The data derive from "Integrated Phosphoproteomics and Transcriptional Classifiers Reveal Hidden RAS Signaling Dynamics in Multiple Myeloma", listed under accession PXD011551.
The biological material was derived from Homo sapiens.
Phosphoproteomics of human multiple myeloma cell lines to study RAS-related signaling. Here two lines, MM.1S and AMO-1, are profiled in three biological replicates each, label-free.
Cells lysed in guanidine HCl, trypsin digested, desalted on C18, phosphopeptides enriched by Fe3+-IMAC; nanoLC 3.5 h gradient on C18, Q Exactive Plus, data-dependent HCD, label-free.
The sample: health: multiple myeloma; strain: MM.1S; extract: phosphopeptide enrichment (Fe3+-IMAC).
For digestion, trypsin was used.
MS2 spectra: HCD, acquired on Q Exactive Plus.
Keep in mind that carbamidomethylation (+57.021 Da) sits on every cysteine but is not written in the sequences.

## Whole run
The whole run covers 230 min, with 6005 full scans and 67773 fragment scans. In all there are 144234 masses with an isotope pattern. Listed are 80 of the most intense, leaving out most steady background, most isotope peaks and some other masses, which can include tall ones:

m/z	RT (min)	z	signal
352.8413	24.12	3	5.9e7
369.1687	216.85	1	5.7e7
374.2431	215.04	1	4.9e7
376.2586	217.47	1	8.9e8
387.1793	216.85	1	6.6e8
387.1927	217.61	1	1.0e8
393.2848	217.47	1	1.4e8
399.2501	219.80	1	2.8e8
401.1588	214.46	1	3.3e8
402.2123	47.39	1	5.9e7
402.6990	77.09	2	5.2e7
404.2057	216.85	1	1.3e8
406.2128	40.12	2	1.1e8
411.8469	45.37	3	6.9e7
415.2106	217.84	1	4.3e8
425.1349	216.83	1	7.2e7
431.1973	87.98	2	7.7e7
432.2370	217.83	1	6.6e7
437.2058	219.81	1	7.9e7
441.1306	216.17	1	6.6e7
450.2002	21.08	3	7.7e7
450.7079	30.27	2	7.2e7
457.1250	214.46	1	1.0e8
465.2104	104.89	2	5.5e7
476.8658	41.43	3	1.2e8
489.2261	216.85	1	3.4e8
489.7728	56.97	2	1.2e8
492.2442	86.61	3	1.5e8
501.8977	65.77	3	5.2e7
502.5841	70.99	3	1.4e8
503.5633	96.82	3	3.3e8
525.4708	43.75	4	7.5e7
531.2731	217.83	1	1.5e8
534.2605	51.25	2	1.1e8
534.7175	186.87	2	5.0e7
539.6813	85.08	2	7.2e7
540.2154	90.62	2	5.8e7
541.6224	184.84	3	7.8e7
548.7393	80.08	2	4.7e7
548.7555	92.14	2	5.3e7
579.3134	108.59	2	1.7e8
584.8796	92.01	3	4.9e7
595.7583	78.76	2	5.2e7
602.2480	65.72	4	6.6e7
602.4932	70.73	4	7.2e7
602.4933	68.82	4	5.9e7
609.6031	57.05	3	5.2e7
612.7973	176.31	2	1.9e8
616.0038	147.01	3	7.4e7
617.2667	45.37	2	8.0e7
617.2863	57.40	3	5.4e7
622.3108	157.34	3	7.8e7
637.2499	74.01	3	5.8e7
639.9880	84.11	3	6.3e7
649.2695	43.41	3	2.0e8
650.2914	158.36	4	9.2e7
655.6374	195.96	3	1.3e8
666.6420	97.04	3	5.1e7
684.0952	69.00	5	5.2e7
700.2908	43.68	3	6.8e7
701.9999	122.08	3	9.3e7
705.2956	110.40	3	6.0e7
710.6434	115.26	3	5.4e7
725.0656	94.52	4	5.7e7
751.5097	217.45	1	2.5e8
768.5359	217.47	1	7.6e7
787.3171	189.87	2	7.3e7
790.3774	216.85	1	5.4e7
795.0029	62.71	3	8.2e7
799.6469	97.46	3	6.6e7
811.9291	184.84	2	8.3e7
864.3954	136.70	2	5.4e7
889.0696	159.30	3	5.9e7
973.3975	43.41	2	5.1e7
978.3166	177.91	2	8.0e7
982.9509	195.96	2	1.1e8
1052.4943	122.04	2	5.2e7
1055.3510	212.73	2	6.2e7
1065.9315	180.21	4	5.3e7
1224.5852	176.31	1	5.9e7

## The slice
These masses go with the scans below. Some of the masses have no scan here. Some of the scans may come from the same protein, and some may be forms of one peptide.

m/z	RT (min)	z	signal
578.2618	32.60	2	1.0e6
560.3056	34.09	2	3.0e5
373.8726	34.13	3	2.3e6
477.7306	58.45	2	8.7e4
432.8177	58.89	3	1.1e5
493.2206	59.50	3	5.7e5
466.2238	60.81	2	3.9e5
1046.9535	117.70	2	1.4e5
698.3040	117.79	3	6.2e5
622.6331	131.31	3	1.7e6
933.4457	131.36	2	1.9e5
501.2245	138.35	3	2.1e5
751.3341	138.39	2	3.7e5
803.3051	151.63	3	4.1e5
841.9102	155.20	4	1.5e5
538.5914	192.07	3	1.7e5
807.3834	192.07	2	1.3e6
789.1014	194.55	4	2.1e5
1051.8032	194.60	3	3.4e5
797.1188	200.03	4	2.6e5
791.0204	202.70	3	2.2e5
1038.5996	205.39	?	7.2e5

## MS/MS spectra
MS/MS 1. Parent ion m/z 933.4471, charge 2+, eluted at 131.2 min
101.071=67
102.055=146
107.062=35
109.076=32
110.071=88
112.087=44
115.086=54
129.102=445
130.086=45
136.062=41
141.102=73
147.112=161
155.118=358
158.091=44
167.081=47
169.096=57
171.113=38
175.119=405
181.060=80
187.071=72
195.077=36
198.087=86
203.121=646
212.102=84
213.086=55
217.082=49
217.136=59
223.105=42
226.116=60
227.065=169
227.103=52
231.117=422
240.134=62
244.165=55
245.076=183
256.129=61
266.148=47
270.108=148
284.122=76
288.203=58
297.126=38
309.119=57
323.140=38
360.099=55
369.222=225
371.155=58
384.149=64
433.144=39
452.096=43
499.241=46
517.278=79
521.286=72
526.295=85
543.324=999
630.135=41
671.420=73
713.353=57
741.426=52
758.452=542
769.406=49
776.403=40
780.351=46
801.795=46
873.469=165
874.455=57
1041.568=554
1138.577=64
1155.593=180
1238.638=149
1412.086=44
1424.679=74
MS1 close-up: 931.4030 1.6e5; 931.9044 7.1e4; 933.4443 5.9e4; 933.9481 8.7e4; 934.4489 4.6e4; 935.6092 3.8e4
Proposed sequence: VMLGET(ph)NPADSKPGTIR
Estimated confidence: confident, 99%
Marked peaks:
m/z 175.12: y1+
m/z 288.20: y2+
m/z 543.32: y5+
m/z 671.42: y6+
m/z 758.45: y7+
m/z 1041.57: y10+
m/z 521.29: y10++
m/z 231.12: b2+
m/z 158.09: y1-NH3+
m/z 526.30: y5-NH3+
m/z 741.43: y7-NH3+
m/z 1138.58: y11-NH3+
m/z 1238.64: y12-H3PO4+
m/z 769.41: y15-H3PO4++
m/z 203.12: a2+
m/z 141.10: int(PA-CO)
m/z 169.10: int(PA)
m/z 171.11: int(LG)
m/z 187.07: int(GE)
m/z 212.10: int(NP)
m/z 256.13: int(PGT)
m/z 284.12: int(PAD)
m/z 371.16: int(PADS)
m/z 102.06: immonium E
m/z 112.09: immonium R-NH3

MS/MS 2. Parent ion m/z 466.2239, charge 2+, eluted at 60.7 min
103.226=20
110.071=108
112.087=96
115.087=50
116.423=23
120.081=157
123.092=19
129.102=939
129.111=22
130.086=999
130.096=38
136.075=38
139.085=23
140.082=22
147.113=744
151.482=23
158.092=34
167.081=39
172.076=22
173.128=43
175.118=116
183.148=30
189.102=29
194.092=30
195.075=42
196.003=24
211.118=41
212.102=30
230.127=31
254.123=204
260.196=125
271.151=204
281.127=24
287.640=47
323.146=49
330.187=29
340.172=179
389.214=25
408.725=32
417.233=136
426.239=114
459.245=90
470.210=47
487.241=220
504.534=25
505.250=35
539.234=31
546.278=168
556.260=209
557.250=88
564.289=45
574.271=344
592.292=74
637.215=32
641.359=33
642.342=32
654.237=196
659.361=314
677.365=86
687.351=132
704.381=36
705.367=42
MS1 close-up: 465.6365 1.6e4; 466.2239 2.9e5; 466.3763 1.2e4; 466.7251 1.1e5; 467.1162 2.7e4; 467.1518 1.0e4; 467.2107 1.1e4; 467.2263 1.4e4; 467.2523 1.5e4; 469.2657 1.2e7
Proposed sequence: NRS(ph)FSLK
Estimated confidence: fairly confident, 95%
Marked peaks:
m/z 147.11: y1+
m/z 260.20: y2+
m/z 271.15: b2+
m/z 129.10: y1-H2O+
m/z 130.09: y1-NH3+
m/z 254.12: b2-NH3+
m/z 340.17: b3-H3PO4+
m/z 487.24: b4-H3PO4+
m/z 574.27: b5-H3PO4+
m/z 654.24: b5-H2O+
m/z 287.64: b5-H3PO4++
m/z 687.35: b6-H3PO4+
m/z 417.23: prec-H3PO4++
m/z 112.09: immonium R-NH3
m/z 120.08: immonium F

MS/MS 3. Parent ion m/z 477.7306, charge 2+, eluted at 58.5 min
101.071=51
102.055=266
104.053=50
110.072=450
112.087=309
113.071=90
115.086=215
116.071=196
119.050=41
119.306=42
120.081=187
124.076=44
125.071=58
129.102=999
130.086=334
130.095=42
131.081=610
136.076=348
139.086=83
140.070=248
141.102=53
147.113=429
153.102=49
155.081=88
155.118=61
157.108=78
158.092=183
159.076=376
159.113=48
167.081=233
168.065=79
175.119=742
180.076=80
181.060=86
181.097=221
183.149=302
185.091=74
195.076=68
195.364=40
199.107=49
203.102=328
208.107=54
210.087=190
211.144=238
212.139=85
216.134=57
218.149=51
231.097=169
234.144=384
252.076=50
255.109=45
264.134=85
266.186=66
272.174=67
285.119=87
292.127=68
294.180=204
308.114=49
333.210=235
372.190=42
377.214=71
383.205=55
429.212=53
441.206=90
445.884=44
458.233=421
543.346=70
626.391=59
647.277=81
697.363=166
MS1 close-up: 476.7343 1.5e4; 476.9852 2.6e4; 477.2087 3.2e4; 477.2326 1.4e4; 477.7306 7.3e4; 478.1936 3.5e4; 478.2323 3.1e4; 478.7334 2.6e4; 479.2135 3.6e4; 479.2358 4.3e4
Proposed sequence: TET(ph)PIVSK
Estimated confidence: confident, 99%
Marked peaks:
m/z 147.11: y1+
m/z 234.14: y2+
m/z 333.21: y3+
m/z 543.35: y5+
m/z 272.17: y5++
m/z 231.10: b2+
m/z 129.10: y1-H2O+
m/z 130.09: y1-NH3+
m/z 216.13: y2-H2O+
m/z 626.39: y6-H3PO4+
m/z 203.10: a2+
m/z 102.06: immonium E

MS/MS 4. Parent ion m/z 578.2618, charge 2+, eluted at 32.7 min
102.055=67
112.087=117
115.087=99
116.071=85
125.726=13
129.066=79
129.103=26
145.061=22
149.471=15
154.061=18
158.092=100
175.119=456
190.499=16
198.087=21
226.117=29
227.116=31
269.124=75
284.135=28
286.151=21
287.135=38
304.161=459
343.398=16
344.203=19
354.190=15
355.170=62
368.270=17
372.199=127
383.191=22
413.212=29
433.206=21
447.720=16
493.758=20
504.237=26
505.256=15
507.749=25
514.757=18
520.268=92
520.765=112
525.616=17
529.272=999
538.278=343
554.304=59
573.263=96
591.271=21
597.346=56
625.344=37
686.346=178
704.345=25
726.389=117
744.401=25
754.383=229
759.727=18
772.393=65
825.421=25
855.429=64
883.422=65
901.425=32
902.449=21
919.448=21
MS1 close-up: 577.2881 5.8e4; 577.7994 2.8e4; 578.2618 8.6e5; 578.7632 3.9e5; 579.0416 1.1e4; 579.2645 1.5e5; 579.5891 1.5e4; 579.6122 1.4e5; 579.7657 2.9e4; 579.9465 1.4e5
Proposed sequence: AGSRLS(ph)AEER
Estimated confidence: tentative, 50%
Alternatives: AGS(ph)RLSAEER [tentative, 45%]
Positional isomers that this scan does not fully resolve.
Marked peaks (first sequence):
m/z 175.12: y1+
m/z 304.16: y2+
m/z 433.21: y3+
m/z 504.24: y4+
m/z 129.07: b2+
m/z 372.20: b4+
m/z 158.09: y1-NH3+
m/z 286.15: y2-H2O+
m/z 287.14: y2-NH3+
m/z 573.26: y5-H3PO4+
m/z 686.35: y6-H3PO4+
m/z 493.76: y9-H3PO4++
m/z 198.09: b3-H2O+
m/z 354.19: b4-H2O+
m/z 355.17: b4-NH3+
m/z 554.30: b6-H3PO4+
m/z 625.34: b7-H3PO4+
m/z 754.38: b8-H3PO4+
m/z 883.42: b9-H3PO4+
m/z 344.20: a4+
m/z 529.27: prec-H3PO4++
m/z 145.06: int(GS)
m/z 102.06: immonium E
m/z 112.09: immonium R-NH3

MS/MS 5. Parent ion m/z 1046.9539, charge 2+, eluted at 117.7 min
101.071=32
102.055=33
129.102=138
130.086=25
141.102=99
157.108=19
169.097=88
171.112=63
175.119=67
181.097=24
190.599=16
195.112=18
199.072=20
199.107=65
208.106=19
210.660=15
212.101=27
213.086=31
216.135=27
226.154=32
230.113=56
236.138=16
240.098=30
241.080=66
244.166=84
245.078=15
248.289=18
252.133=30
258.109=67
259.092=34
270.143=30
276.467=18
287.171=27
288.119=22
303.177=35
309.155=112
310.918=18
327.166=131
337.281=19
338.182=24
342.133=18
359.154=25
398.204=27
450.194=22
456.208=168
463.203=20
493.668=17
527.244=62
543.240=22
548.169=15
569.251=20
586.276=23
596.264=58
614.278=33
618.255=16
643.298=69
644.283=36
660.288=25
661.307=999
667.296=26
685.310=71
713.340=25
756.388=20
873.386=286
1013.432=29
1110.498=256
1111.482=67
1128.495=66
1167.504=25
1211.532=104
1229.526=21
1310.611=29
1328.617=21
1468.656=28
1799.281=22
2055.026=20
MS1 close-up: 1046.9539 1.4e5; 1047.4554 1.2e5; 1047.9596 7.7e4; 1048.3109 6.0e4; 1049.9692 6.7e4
Proposed sequence: APTQESAVT(ph)PGTPDPTCAGR
Estimated confidence: fairly confident, 90%
Alternatives: APTQESAVTPGT(ph)PDPTCAGR [doubtful, 10%]
Positional isomers that this scan does not fully resolve.
Marked peaks (first sequence):
m/z 175.12: y1+
m/z 303.18: y3+
m/z 463.20: y4+
m/z 661.31: y6+
m/z 873.39: y8+
m/z 1128.50: y11+
m/z 169.10: b2+
m/z 270.14: b3+
m/z 398.20: b4+
m/z 527.24: b5+
m/z 614.28: b6+
m/z 685.31: b7+
m/z 157.11: y1-H2O+
m/z 643.30: y6-H2O+
m/z 644.28: y6-NH3+
m/z 1013.43: y10-H2O+
m/z 1110.50: y11-H2O+
m/z 1111.48: y11-NH3+
m/z 1211.53: y12-H3PO4+
m/z 1310.61: y13-H3PO4+
m/z 252.13: b3-H2O+
m/z 596.26: b6-H2O+
m/z 667.30: b7-H2O+
m/z 141.10: a2+
m/z 171.11: int(AV)
m/z 181.10: int(PT-H2O)
m/z 199.11: int(PT)
m/z 212.10: int(TQ-H2O)
m/z 213.09: int(PD)
m/z 230.11: int(TQ)
m/z 240.10: int(QE-H2O)
m/z 258.11: int(QE)
m/z 288.12: int(ESA)
m/z 309.16: int(PTQ-H2O)
m/z 327.17: int(PTQ)
m/z 359.15: int(TQE)
m/z 456.21: int(PTQE)
m/z 543.24: int(PTQES)
m/z 101.07: immonium Q
m/z 102.06: immonium E

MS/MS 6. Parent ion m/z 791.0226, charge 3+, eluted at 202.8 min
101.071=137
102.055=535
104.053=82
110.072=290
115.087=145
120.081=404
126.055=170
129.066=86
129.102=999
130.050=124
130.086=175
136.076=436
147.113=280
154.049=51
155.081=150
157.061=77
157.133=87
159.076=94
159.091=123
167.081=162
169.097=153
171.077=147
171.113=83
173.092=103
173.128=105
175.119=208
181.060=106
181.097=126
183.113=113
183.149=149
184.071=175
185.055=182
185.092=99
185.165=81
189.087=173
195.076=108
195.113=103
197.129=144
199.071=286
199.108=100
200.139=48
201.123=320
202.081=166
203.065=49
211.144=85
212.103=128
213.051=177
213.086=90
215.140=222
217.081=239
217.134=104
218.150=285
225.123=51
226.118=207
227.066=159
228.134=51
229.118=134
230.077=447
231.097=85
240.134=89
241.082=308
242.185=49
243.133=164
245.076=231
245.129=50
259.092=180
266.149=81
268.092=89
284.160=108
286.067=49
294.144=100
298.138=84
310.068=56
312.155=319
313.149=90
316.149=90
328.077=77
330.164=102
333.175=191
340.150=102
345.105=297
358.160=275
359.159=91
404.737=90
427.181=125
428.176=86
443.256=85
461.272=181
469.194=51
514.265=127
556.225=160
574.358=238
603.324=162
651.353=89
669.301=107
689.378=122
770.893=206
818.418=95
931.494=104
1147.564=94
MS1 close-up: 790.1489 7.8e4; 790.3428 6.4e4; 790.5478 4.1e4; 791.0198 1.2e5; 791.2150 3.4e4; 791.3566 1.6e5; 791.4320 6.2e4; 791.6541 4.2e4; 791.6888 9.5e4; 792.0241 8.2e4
Proposed sequence: NDDIS(ph)ELEDLSELEDLKDAK
Estimated confidence: tentative, 55%
Alternatives: NDDISELEDLS(ph)ELEDLKDAK [tentative, 45%]
Positional isomers that this scan does not fully resolve.
Marked peaks (first sequence):
m/z 147.11: y1+
m/z 218.15: y2+
m/z 333.18: y3+
m/z 461.27: y4+
m/z 574.36: y5+
m/z 689.38: y6+
m/z 818.42: y7+
m/z 931.49: y8+
m/z 1147.56: y10+
m/z 230.08: b2+
m/z 345.11: b3+
m/z 129.10: y1-H2O+
m/z 130.09: y1-NH3+
m/z 200.14: y2-H2O+
m/z 201.12: y2-NH3+
m/z 316.15: y3-NH3+
m/z 443.26: y4-H2O+
m/z 213.05: b2-NH3+
m/z 328.08: b3-NH3+
m/z 202.08: a2+
m/z 312.16: int(LSE-H2O)
m/z 330.16: int(LSE)
m/z 340.15: int(LED-H2O)
m/z 358.16: int(LED)
m/z 102.06: immonium E

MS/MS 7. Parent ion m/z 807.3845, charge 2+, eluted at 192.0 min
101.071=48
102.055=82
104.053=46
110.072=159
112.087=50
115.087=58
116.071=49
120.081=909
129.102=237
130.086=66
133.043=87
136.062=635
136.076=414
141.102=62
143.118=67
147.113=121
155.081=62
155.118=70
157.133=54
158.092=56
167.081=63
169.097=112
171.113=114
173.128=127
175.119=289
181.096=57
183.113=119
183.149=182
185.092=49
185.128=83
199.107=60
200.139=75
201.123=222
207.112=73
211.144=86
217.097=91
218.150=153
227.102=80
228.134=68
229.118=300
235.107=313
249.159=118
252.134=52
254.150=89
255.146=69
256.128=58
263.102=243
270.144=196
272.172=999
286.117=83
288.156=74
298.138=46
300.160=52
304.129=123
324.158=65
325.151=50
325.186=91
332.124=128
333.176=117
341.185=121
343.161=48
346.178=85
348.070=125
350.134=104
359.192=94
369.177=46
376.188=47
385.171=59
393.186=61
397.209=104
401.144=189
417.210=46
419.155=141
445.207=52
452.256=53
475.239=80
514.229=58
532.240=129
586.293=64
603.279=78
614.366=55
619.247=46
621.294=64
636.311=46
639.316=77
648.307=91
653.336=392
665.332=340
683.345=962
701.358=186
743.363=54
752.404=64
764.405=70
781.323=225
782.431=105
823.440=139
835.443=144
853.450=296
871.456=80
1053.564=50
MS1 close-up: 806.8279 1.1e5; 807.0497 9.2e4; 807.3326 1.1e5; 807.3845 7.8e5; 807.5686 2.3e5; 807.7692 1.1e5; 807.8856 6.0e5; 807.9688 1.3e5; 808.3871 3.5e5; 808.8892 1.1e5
Proposed sequence: IDFSSIAVPGTSS(ph)PR
Estimated confidence: fairly confident, 90%
Alternatives: IDFSSIAVPGTS(ph)SPR [doubtful, 5%]
Positional isomers that this scan does not fully resolve.
Marked peaks (first sequence):
m/z 175.12: y1+
m/z 272.17: y2+
m/z 781.32: y7+
m/z 229.12: b2+
m/z 376.19: b3+
m/z 158.09: y1-NH3+
m/z 255.15: y2-NH3+
m/z 586.29: y6-H3PO4+
m/z 683.35: y7-H3PO4+
m/z 853.45: y9-H3PO4+
m/z 1053.56: y11-H3PO4+
m/z 445.21: b4-H2O+
m/z 532.24: b5-H2O+
m/z 201.12: a2+
m/z 254.15: int(VPG)
m/z 256.13: int(PGT)
m/z 270.14: int(SSI-H2O)
m/z 288.16: int(SSI)
m/z 325.19: int(AVPG)
m/z 332.12: int(DFS-H2O)
m/z 343.16: int(PGTS)
m/z 350.13: int(DFS)
m/z 359.19: int(SSIA)
m/z 112.09: immonium R-NH3
m/z 120.08: immonium F

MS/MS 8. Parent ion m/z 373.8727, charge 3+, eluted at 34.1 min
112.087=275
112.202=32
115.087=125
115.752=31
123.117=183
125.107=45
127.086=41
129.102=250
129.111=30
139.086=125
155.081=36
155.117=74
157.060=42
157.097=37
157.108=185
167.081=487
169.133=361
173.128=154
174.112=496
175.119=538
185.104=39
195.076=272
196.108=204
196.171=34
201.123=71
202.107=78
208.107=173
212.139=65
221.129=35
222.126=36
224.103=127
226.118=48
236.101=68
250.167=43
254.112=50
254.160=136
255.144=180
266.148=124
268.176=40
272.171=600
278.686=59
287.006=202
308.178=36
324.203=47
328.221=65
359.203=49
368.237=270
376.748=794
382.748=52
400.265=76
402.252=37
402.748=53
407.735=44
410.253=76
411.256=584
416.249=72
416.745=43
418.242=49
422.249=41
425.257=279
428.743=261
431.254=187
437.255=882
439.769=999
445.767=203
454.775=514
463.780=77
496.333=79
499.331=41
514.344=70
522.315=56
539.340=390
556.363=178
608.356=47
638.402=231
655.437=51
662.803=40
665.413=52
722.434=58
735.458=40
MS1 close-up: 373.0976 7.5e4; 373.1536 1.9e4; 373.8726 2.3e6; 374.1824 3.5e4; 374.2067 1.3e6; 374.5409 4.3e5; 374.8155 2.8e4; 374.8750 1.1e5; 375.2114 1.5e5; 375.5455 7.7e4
Proposed sequence: LSS(ph)PVKRPR
Estimated confidence: confident, 98%
Marked peaks:
m/z 175.12: y1+
m/z 272.17: y2+
m/z 556.36: y4+
m/z 278.69: y4++
m/z 655.44: y5+
m/z 328.22: y5++
m/z 376.75: y6++
m/z 201.12: b2+
m/z 157.11: y1-H2O+
m/z 254.16: y2-H2O+
m/z 255.14: y2-NH3+
m/z 539.34: y4-NH3+
m/z 638.40: y5-NH3+
m/z 735.46: y6-NH3+
m/z 368.24: y6-NH3++
m/z 411.26: y7-H3PO4++
m/z 454.78: y8-H3PO4++
m/z 173.13: a2+
m/z 112.09: immonium R-NH3

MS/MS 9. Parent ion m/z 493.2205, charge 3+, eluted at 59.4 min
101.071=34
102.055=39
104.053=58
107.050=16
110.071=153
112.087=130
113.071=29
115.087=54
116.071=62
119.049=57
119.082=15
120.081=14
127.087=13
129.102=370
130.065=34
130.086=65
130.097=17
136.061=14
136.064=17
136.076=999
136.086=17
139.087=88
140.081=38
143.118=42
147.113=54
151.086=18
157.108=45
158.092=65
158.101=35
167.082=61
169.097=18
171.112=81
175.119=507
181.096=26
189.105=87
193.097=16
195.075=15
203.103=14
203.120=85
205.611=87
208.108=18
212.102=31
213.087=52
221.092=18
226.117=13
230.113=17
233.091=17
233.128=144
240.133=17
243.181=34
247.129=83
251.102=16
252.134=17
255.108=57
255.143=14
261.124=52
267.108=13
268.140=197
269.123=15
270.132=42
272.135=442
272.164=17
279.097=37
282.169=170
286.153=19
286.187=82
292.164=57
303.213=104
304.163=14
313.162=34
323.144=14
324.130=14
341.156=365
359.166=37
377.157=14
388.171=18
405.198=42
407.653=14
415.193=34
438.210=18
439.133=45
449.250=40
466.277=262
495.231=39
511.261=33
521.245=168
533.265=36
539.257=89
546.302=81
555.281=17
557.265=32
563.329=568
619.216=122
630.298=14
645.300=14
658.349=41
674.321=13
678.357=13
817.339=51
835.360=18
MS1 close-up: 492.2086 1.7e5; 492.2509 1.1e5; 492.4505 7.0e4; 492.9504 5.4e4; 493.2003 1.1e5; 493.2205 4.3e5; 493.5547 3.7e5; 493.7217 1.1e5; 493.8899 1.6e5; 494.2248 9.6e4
Proposed sequence: RDS(ph)PTYDPYKR
Estimated confidence: fairly confident, 95%
Marked peaks:
m/z 175.12: y1+
m/z 303.21: y2+
m/z 466.28: y3+
m/z 563.33: y4+
m/z 282.17: y4++
m/z 678.36: y5+
m/z 272.14: b2+
m/z 439.13: b3+
m/z 157.11: y1-H2O+
m/z 158.09: y1-NH3+
m/z 286.19: y2-NH3+
m/z 449.25: y3-NH3+
m/z 546.30: y4-NH3+
m/z 511.26: y8-H2O++
m/z 255.11: b2-NH3+
m/z 341.16: b3-H3PO4+
m/z 438.21: b4-H3PO4+
m/z 539.26: b5-H3PO4+
m/z 270.13: b5-H3PO4++
m/z 817.34: b7-H3PO4+
m/z 213.09: int(DP)
m/z 233.13: int(PY-CO)
m/z 251.10: int(YD-CO)
m/z 261.12: int(PY)
m/z 279.10: int(YD)
m/z 292.16: int(YK)
m/z 112.09: immonium R-NH3
m/z 136.08: immonium Y

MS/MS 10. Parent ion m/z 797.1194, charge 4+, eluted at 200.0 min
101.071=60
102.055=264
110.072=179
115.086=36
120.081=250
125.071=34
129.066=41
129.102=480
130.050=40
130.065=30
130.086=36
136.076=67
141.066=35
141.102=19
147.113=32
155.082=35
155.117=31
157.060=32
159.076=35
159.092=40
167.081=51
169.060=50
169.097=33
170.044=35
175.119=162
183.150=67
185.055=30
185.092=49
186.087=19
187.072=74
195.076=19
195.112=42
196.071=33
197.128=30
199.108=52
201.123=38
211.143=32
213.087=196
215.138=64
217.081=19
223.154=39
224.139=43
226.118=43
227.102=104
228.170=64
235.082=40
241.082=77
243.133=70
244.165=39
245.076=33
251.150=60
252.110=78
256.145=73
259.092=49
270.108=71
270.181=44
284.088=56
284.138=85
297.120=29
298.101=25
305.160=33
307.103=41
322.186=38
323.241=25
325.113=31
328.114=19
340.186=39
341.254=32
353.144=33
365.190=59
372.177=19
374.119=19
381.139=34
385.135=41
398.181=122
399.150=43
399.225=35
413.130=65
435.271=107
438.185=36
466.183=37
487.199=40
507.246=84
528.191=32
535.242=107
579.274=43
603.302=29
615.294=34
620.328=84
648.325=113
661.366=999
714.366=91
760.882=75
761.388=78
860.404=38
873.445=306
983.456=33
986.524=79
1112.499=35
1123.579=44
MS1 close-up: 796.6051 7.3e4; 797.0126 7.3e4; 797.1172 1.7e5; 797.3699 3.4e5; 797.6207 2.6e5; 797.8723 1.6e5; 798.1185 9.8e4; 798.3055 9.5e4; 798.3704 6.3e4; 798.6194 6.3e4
Proposed sequence: VKLEEDPDGEEGSS(ph)IPWNHLPDPEIFR
Estimated confidence: tentative, 60%
Alternatives: VKLEEDPDGEEGS(ph)SIPWNHLPDPEIFR [doubtful, 35%]
Positional isomers that this scan does not fully resolve.
Marked peaks (first sequence):
m/z 175.12: y1+
m/z 322.19: y2+
m/z 435.27: y3+
m/z 661.37: y5+
m/z 873.45: y7+
m/z 986.52: y8+
m/z 1123.58: y9+
m/z 760.88: y12++
m/z 228.17: b2+
m/z 341.25: b3+
m/z 714.37: b6+
m/z 983.46: b9+
m/z 1112.50: b10+
m/z 305.16: y2-NH3+
m/z 211.14: b2-NH3+
m/z 323.24: b3-H2O+
m/z 270.11: int(PDG)
m/z 328.11: int(DPD)
m/z 340.19: int(PEI)
m/z 365.19: int(NHL)
m/z 372.18: int(LEE)
m/z 374.12: int(EED)
m/z 385.14: int(DPDG)
m/z 398.18: int(PWN)
m/z 399.15: int(PDGE)
m/z 438.19: int(WNH)
m/z 487.20: int(LEED)
m/z 528.19: int(PDGEE)
m/z 535.24: int(PWNH)
m/z 648.33: int(PWNHL)
m/z 102.06: immonium E
m/z 110.07: immonium H
m/z 120.08: immonium F
m/z 159.09: immonium W
m/z 761.39: y12++ M+1

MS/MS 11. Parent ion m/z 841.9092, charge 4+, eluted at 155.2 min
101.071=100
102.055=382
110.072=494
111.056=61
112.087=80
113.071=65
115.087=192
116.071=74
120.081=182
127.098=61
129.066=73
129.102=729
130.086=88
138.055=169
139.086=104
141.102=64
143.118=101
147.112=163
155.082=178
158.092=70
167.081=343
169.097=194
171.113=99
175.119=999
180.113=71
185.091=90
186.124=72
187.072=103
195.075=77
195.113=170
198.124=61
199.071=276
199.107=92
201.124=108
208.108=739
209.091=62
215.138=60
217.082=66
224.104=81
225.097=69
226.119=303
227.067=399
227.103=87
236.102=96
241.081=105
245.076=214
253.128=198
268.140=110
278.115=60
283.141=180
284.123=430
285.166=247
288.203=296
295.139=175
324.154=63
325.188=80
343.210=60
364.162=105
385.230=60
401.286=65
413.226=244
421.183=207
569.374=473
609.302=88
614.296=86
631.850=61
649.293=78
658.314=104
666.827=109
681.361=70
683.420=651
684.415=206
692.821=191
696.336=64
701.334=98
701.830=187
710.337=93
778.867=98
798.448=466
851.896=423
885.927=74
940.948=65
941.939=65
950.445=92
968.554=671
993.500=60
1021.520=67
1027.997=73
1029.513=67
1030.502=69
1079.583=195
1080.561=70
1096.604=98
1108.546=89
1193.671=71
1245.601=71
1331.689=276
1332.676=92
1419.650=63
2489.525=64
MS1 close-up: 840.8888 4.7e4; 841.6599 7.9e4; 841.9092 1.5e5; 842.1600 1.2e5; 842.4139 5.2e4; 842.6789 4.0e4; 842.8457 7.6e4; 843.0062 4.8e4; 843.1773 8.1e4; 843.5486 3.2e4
Proposed sequence: QRQPPGTQQSHSSPGEITSS(ph)PQGLDNPALLR with an M+1 precursor
Estimated confidence: leaning, 75%
Alternatives: QRQPPGTQQSHSSPGEITS(ph)SPQGLDNPALLR with an M+1 precursor [doubtful, 15%]; QRQPPGTQQSHSSPGEIT(ph)SSPQGLDNPALLR with an M+1 precursor [doubtful, 5%]
Positional isomers that this scan does not fully resolve.
Marked peaks (first sequence):
m/z 175.12: y1+
m/z 288.20: y2+
m/z 401.29: y3+
m/z 569.37: y5+
m/z 683.42: y6+
m/z 798.45: y7+
m/z 968.55: y9+
m/z 1096.60: y10+
m/z 1193.67: y11+
m/z 285.17: b2+
m/z 413.23: b3+
m/z 1021.52: b9+
m/z 1108.55: b10+
m/z 1245.60: b11+
m/z 666.83: b12++
m/z 1419.65: b13+
m/z 710.34: b13++
m/z 851.90: b16++
m/z 158.09: y1-NH3+
m/z 1079.58: y10-NH3+
m/z 631.85: y12-H3PO4++
m/z 268.14: b2-NH3+
m/z 614.30: b11-H2O++
m/z 658.31: b12-NH3++
m/z 701.33: b13-H2O++
m/z 701.83: b13-NH3++
m/z 778.87: b15-NH3++
m/z 950.45: b18-NH3++
m/z 101.07: a1+
m/z 385.23: a3+
m/z 1080.56: a10+
m/z 141.10: int(PA-CO)
m/z 143.12: int(GL-CO)
m/z 155.08: int(PG)
m/z 167.08: int(SP-H2O)
m/z 169.10: int(PA)
m/z 171.11: int(GL)
m/z 185.09: int(SP)
m/z 187.07: int(GE)
m/z 195.11: int(PP)
m/z 198.12: int(QP-CO)
m/z 215.14: int(IT)
m/z 225.10: int(SH)
m/z 226.12: int(QP)
m/z 283.14: int(PQG)
m/z 284.12: int(PGE)
m/z 609.30: int(PPGTQQ)
m/z 102.06: immonium E
m/z 110.07: immonium H
m/z 112.09: immonium R-NH3

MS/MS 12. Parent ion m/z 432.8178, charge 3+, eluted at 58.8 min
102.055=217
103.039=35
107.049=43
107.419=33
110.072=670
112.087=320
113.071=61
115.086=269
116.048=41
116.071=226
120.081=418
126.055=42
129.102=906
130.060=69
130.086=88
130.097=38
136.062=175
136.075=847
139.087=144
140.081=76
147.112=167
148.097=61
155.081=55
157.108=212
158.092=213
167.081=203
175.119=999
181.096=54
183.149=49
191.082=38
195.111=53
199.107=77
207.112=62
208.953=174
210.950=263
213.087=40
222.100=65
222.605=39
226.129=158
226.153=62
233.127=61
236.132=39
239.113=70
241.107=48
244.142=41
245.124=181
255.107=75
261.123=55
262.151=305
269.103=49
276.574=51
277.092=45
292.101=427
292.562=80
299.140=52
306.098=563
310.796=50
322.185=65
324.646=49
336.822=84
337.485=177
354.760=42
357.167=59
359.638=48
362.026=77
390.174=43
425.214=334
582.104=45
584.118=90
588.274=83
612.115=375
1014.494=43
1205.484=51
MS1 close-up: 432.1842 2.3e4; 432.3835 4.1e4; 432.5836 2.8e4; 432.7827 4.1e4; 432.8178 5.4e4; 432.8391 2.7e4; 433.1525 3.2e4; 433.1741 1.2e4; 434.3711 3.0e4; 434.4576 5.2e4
Proposed sequence: unknown

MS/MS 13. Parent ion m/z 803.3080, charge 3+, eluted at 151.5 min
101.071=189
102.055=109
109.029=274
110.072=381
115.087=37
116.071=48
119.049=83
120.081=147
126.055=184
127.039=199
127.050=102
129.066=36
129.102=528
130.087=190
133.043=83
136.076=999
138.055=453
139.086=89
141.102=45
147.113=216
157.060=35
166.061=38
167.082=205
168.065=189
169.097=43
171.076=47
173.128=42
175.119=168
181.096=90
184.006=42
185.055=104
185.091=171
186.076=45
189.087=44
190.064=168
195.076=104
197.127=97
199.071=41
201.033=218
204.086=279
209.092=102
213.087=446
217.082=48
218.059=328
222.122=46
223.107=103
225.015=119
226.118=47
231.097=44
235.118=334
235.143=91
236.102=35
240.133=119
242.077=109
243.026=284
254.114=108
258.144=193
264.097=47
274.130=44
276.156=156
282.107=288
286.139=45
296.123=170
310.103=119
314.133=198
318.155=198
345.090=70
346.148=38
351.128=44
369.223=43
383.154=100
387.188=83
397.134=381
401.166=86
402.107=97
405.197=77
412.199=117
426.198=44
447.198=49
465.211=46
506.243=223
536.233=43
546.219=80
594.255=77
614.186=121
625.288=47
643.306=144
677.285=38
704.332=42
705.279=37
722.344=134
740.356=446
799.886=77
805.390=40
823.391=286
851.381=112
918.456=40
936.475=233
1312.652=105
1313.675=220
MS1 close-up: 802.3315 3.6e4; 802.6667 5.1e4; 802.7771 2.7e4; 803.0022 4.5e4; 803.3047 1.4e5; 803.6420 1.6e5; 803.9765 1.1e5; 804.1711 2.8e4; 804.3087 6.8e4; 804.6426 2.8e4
Proposed sequence: GCDS(ph)PDPDTSYVLT(ph)PHTEEK
Estimated confidence: fairly confident, 95%
Marked peaks:
m/z 147.11: y1+
m/z 276.16: y2+
m/z 405.20: y3+
m/z 506.24: y4+
m/z 643.31: y5+
m/z 740.36: y6+
m/z 218.06: b2+
m/z 129.10: y1-H2O+
m/z 130.09: y1-NH3+
m/z 258.14: y2-H2O+
m/z 387.19: y3-H2O+
m/z 625.29: y5-H2O+
m/z 722.34: y6-H2O+
m/z 823.39: y7-H3PO4+
m/z 412.20: y7-H3PO4++
m/z 936.48: y8-H3PO4+
m/z 799.89: y14-H3PO4++
m/z 402.11: b4-H3PO4+
m/z 614.19: b6-H3PO4+
m/z 190.06: a2+
m/z 296.12: int(PDT-H2O)
m/z 314.13: int(PDT)
m/z 401.17: int(PDTS)
m/z 465.21: int(PHTE)
m/z 594.26: int(PHTEE)
m/z 102.06: immonium E
m/z 110.07: immonium H
m/z 133.04: immonium C(cam)
m/z 136.08: immonium Y

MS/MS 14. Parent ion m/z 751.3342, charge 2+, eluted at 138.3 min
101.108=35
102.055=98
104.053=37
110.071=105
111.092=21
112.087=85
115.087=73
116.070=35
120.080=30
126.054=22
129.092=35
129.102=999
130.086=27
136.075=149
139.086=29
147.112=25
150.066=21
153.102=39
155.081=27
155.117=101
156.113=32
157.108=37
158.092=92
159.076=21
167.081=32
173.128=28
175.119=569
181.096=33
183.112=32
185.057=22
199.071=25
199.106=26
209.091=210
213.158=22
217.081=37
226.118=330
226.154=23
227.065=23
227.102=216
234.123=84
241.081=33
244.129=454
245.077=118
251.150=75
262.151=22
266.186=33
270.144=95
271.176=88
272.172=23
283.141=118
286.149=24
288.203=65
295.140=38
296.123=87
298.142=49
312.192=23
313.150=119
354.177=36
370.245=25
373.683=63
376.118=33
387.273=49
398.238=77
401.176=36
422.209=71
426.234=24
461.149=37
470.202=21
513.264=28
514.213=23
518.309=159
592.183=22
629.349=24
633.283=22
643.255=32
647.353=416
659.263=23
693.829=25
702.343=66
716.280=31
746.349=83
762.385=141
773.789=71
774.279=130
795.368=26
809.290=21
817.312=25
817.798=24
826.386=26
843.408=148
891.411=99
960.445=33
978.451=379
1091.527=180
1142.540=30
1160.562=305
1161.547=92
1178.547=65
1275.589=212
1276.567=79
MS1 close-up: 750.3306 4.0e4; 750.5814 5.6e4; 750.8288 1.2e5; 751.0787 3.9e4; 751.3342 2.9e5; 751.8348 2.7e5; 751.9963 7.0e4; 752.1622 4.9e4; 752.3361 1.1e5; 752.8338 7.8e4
Proposed sequence: KDS(ph)ISEDEMVLR
Estimated confidence: confident, 99%
Marked peaks:
m/z 175.12: y1+
m/z 288.20: y2+
m/z 387.27: y3+
m/z 518.31: y4+
m/z 647.35: y5+
m/z 762.39: y6+
m/z 891.41: y7+
m/z 978.45: y8+
m/z 1091.53: y9+
m/z 244.13: b2+
m/z 157.11: y1-H2O+
m/z 158.09: y1-NH3+
m/z 271.18: y2-NH3+
m/z 370.25: y3-NH3+
m/z 629.35: y5-H2O+
m/z 960.45: y8-H2O+
m/z 1160.56: y10-H3PO4+
m/z 1275.59: y11-H3PO4+
m/z 226.12: b2-H2O+
m/z 227.10: b2-NH3+
m/z 313.15: b3-H3PO4+
m/z 426.23: b4-H3PO4+
m/z 513.26: b5-H3PO4+
m/z 101.11: a1+
m/z 702.34: prec-H3PO4++
m/z 199.07: int(SE-H2O)
m/z 213.16: int(VL)
m/z 217.08: int(SE)
m/z 227.07: int(ED-H2O)
m/z 245.08: int(ED)
m/z 376.12: int(DEM)
m/z 461.15: int(SEDE)
m/z 102.06: immonium E
m/z 104.05: immonium M
m/z 112.09: immonium R-NH3

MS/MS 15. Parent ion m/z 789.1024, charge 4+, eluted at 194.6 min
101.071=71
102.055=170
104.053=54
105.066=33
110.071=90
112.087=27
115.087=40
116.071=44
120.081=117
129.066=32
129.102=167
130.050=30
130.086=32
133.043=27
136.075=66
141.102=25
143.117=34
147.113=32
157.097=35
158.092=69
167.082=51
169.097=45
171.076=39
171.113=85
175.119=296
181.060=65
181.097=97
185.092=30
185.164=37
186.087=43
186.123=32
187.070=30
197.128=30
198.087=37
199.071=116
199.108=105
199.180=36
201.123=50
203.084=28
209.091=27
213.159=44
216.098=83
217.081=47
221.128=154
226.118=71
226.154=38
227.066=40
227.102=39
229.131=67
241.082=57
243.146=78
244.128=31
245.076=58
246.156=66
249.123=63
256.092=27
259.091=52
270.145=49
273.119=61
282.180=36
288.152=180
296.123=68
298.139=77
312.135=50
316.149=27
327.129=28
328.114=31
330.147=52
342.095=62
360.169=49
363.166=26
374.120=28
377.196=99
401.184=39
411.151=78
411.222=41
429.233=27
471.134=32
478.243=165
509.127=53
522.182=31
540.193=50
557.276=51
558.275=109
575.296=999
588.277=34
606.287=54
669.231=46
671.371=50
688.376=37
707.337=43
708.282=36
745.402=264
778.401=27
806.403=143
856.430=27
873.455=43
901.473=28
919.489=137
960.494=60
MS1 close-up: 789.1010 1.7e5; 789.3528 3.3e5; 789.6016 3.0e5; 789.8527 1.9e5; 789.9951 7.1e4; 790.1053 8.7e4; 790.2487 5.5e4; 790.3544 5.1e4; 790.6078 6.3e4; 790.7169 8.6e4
Proposed sequence: TFNKDTVIIVS(ph)EPS(ph)EDEESQGLPTMAR
Estimated confidence: fairly confident, 90%
Marked peaks:
m/z 175.12: y1+
m/z 246.16: y2+
m/z 377.20: y3+
m/z 478.24: y4+
m/z 575.30: y5+
m/z 288.15: y5++
m/z 688.38: y6+
m/z 745.40: y7+
m/z 873.46: y8+
m/z 960.49: y9+
m/z 249.12: b2+
m/z 363.17: b3+
m/z 606.29: b5+
m/z 707.34: b6+
m/z 806.40: b7+
m/z 919.49: b8+
m/z 158.09: y1-NH3+
m/z 229.13: y2-NH3+
m/z 360.17: y3-NH3+
m/z 558.28: y5-NH3+
m/z 856.43: y8-NH3+
m/z 588.28: b5-H2O+
m/z 901.47: b8-H2O+
m/z 221.13: a2+
m/z 143.12: int(GL-CO)
m/z 171.11: int(GL)
m/z 181.10: int(PT-H2O)
m/z 185.16: int(VI-CO)
m/z 186.09: int(QG)
m/z 198.09: int(SQ-H2O)
m/z 199.07: int(DT-H2O)
m/z 199.11: int(PT)
m/z 201.12: int(TV)
m/z 203.08: int(MA)
m/z 209.09: int(EP-H2O)
m/z 213.16: int(VI)
m/z 216.10: int(SQ)
m/z 217.08: int(DT)
m/z 227.07: int(ED-H2O)
m/z 227.10: int(EP)
m/z 241.08: int(EE-H2O)
m/z 243.15: int(NK)
m/z 244.13: int(KD)
m/z 245.08: int(ED)
m/z 259.09: int(EE)
m/z 273.12: int(SQG)
m/z 298.14: int(DTV-H2O)
m/z 312.14: int(PTM-H2O)
m/z 316.15: int(DTV)
m/z 330.15: int(PTM)
m/z 374.12: int(EDE)
m/z 401.18: int(PTMA)
m/z 429.23: int(DTVI)
m/z 509.13: int(PS(ph)ED)
m/z 101.07: immonium Q
m/z 102.06: immonium E
m/z 104.05: immonium M
m/z 112.09: immonium R-NH3
m/z 120.08: immonium F

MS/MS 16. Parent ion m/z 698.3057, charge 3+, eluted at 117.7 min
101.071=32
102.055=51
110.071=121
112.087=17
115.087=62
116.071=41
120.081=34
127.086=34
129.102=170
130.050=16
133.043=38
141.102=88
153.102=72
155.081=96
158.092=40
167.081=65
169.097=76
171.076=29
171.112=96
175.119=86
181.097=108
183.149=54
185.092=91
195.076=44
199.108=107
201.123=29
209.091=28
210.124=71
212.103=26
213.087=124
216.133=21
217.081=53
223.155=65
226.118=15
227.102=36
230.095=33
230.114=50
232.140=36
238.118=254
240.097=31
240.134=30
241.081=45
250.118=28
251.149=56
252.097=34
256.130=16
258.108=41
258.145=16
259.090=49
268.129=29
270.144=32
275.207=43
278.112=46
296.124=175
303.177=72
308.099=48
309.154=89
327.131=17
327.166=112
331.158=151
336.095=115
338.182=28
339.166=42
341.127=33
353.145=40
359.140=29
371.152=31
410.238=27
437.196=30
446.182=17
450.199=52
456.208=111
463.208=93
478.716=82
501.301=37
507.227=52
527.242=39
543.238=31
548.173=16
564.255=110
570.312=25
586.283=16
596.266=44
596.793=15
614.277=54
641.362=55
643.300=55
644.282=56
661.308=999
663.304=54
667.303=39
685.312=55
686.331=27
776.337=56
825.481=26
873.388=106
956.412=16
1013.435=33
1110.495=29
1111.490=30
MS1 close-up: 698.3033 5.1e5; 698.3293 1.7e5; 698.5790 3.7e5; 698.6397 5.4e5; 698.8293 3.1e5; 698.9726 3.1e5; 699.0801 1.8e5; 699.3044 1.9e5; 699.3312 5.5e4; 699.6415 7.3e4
Same neutral mass as scan 5, in a different charge state and at about the same time. A modification may sit on another residue here, which would move the fragments between the two sites. The peaks in common include that scan's b5+, b6+, b7+, y1+, y3+, y4+, y6+ and y8+.
Proposed sequence: APTQESAVTPGT(ph)PDPTCAGR
Estimated confidence: fairly confident, 95%
Marked peaks:
m/z 175.12: y1+
m/z 232.14: y2+
m/z 303.18: y3+
m/z 463.21: y4+
m/z 564.26: y5+
m/z 661.31: y6+
m/z 331.16: y6++
m/z 776.34: y7+
m/z 873.39: y8+
m/z 437.20: y8++
m/z 169.10: b2+
m/z 270.14: b3+
m/z 527.24: b5+
m/z 614.28: b6+
m/z 685.31: b7+
m/z 158.09: y1-NH3+
m/z 446.18: y4-NH3+
m/z 643.30: y6-H2O+
m/z 644.28: y6-NH3+
m/z 478.72: y9-H3PO4++
m/z 507.23: y10-H3PO4++
m/z 1110.50: y11-H3PO4+
m/z 596.27: b6-H2O+
m/z 667.30: b7-H2O+
m/z 141.10: a2+
m/z 586.28: a6+
m/z 238.12: int(TPG-H2O)
m/z 240.13: int(SAV-H2O)
m/z 256.13: int(TPG)
m/z 258.15: int(SAV)
m/z 309.15: int(PTQ-H2O)
m/z 327.17: int(PTQ)
m/z 336.10: int(PGT(ph))
m/z 341.13: int(PTC-H2O)
m/z 359.14: int(PTC)
m/z 456.21: int(PTQE)
m/z 543.24: int(PTQES)
m/z 548.17: int(PGT(ph)PD)
m/z 101.07: immonium Q
m/z 102.06: immonium E
m/z 112.09: immonium R-NH3
m/z 133.04: immonium C(cam)
m/z 1111.49: y11-H3PO4+ M+1

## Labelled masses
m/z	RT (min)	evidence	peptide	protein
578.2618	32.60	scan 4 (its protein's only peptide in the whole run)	AGSRLS(ph)AEER (site uncertain)	STX12 (rests on one peptide)
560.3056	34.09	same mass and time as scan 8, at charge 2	LSS(ph)PVKRPR	DNMT1
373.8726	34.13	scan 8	LSS(ph)PVKRPR	DNMT1
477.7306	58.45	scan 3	TET(ph)PIVSK	VAPB
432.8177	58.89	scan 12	no label	-
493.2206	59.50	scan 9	RDS(ph)PTYDPYKR	CLASRP
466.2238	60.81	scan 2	NRS(ph)FSLK	DDX39A (or a close relative)
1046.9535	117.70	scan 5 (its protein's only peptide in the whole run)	APTQESAVT(ph)PGTPDPTCAGR (site uncertain)	TNFRSF13B (rests on one peptide)
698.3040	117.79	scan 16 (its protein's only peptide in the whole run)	APTQESAVTPGT(ph)PDPTCAGR	TNFRSF13B (rests on one peptide)
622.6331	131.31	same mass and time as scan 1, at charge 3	VMLGET(ph)NPADSKPGTIR	NME2 (or a close relative)
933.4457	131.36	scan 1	VMLGET(ph)NPADSKPGTIR	NME2 (or a close relative)
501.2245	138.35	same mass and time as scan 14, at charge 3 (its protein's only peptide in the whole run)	KDS(ph)ISEDEMVLR	WDTC1 (rests on one peptide)
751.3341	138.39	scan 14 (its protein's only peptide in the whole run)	KDS(ph)ISEDEMVLR	WDTC1 (rests on one peptide)
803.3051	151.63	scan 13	GCDS(ph)PDPDTSYVLT(ph)PHTEEK	MEF2A
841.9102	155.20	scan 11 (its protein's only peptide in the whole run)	QRQPPGTQQSHSSPGEITSS(ph)PQGLDNPALLR with an M+1 precursor (site uncertain)	DDI2 (rests on one peptide)
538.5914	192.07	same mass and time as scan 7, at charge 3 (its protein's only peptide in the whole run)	IDFSSIAVPGTSS(ph)PR (site uncertain)	DDI2 (rests on one peptide)
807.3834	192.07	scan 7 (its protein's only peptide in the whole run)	IDFSSIAVPGTSS(ph)PR (site uncertain)	DDI2 (rests on one peptide)
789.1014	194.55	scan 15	TFNKDTVIIVS(ph)EPS(ph)EDEESQGLPTMAR	SMARCAD1
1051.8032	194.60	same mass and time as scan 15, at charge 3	TFNKDTVIIVS(ph)EPS(ph)EDEESQGLPTMAR	SMARCAD1
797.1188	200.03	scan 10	VKLEEDPDGEEGSS(ph)IPWNHLPDPEIFR (site uncertain)	ZNF24
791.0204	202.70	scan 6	NDDIS(ph)ELEDLSELEDLKDAK (site uncertain)	SMARCAD1
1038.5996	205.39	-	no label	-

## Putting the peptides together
- Scans 6 and 15: 2 peptides of SWI/SNF-related matrix-associated actin-dependent regulator of chromatin subfamily A containing DEAD/H box 1 (SMARCAD1, Q9H4L7). These scans cover residues 114-140 and 142-161 of its 1026 residues.
- Scans 7 and 11: 2 peptides of Protein DDI1 homolog 2 (DDI2, Q5TDH0). These scans cover residues 94-139 of its 399 residues.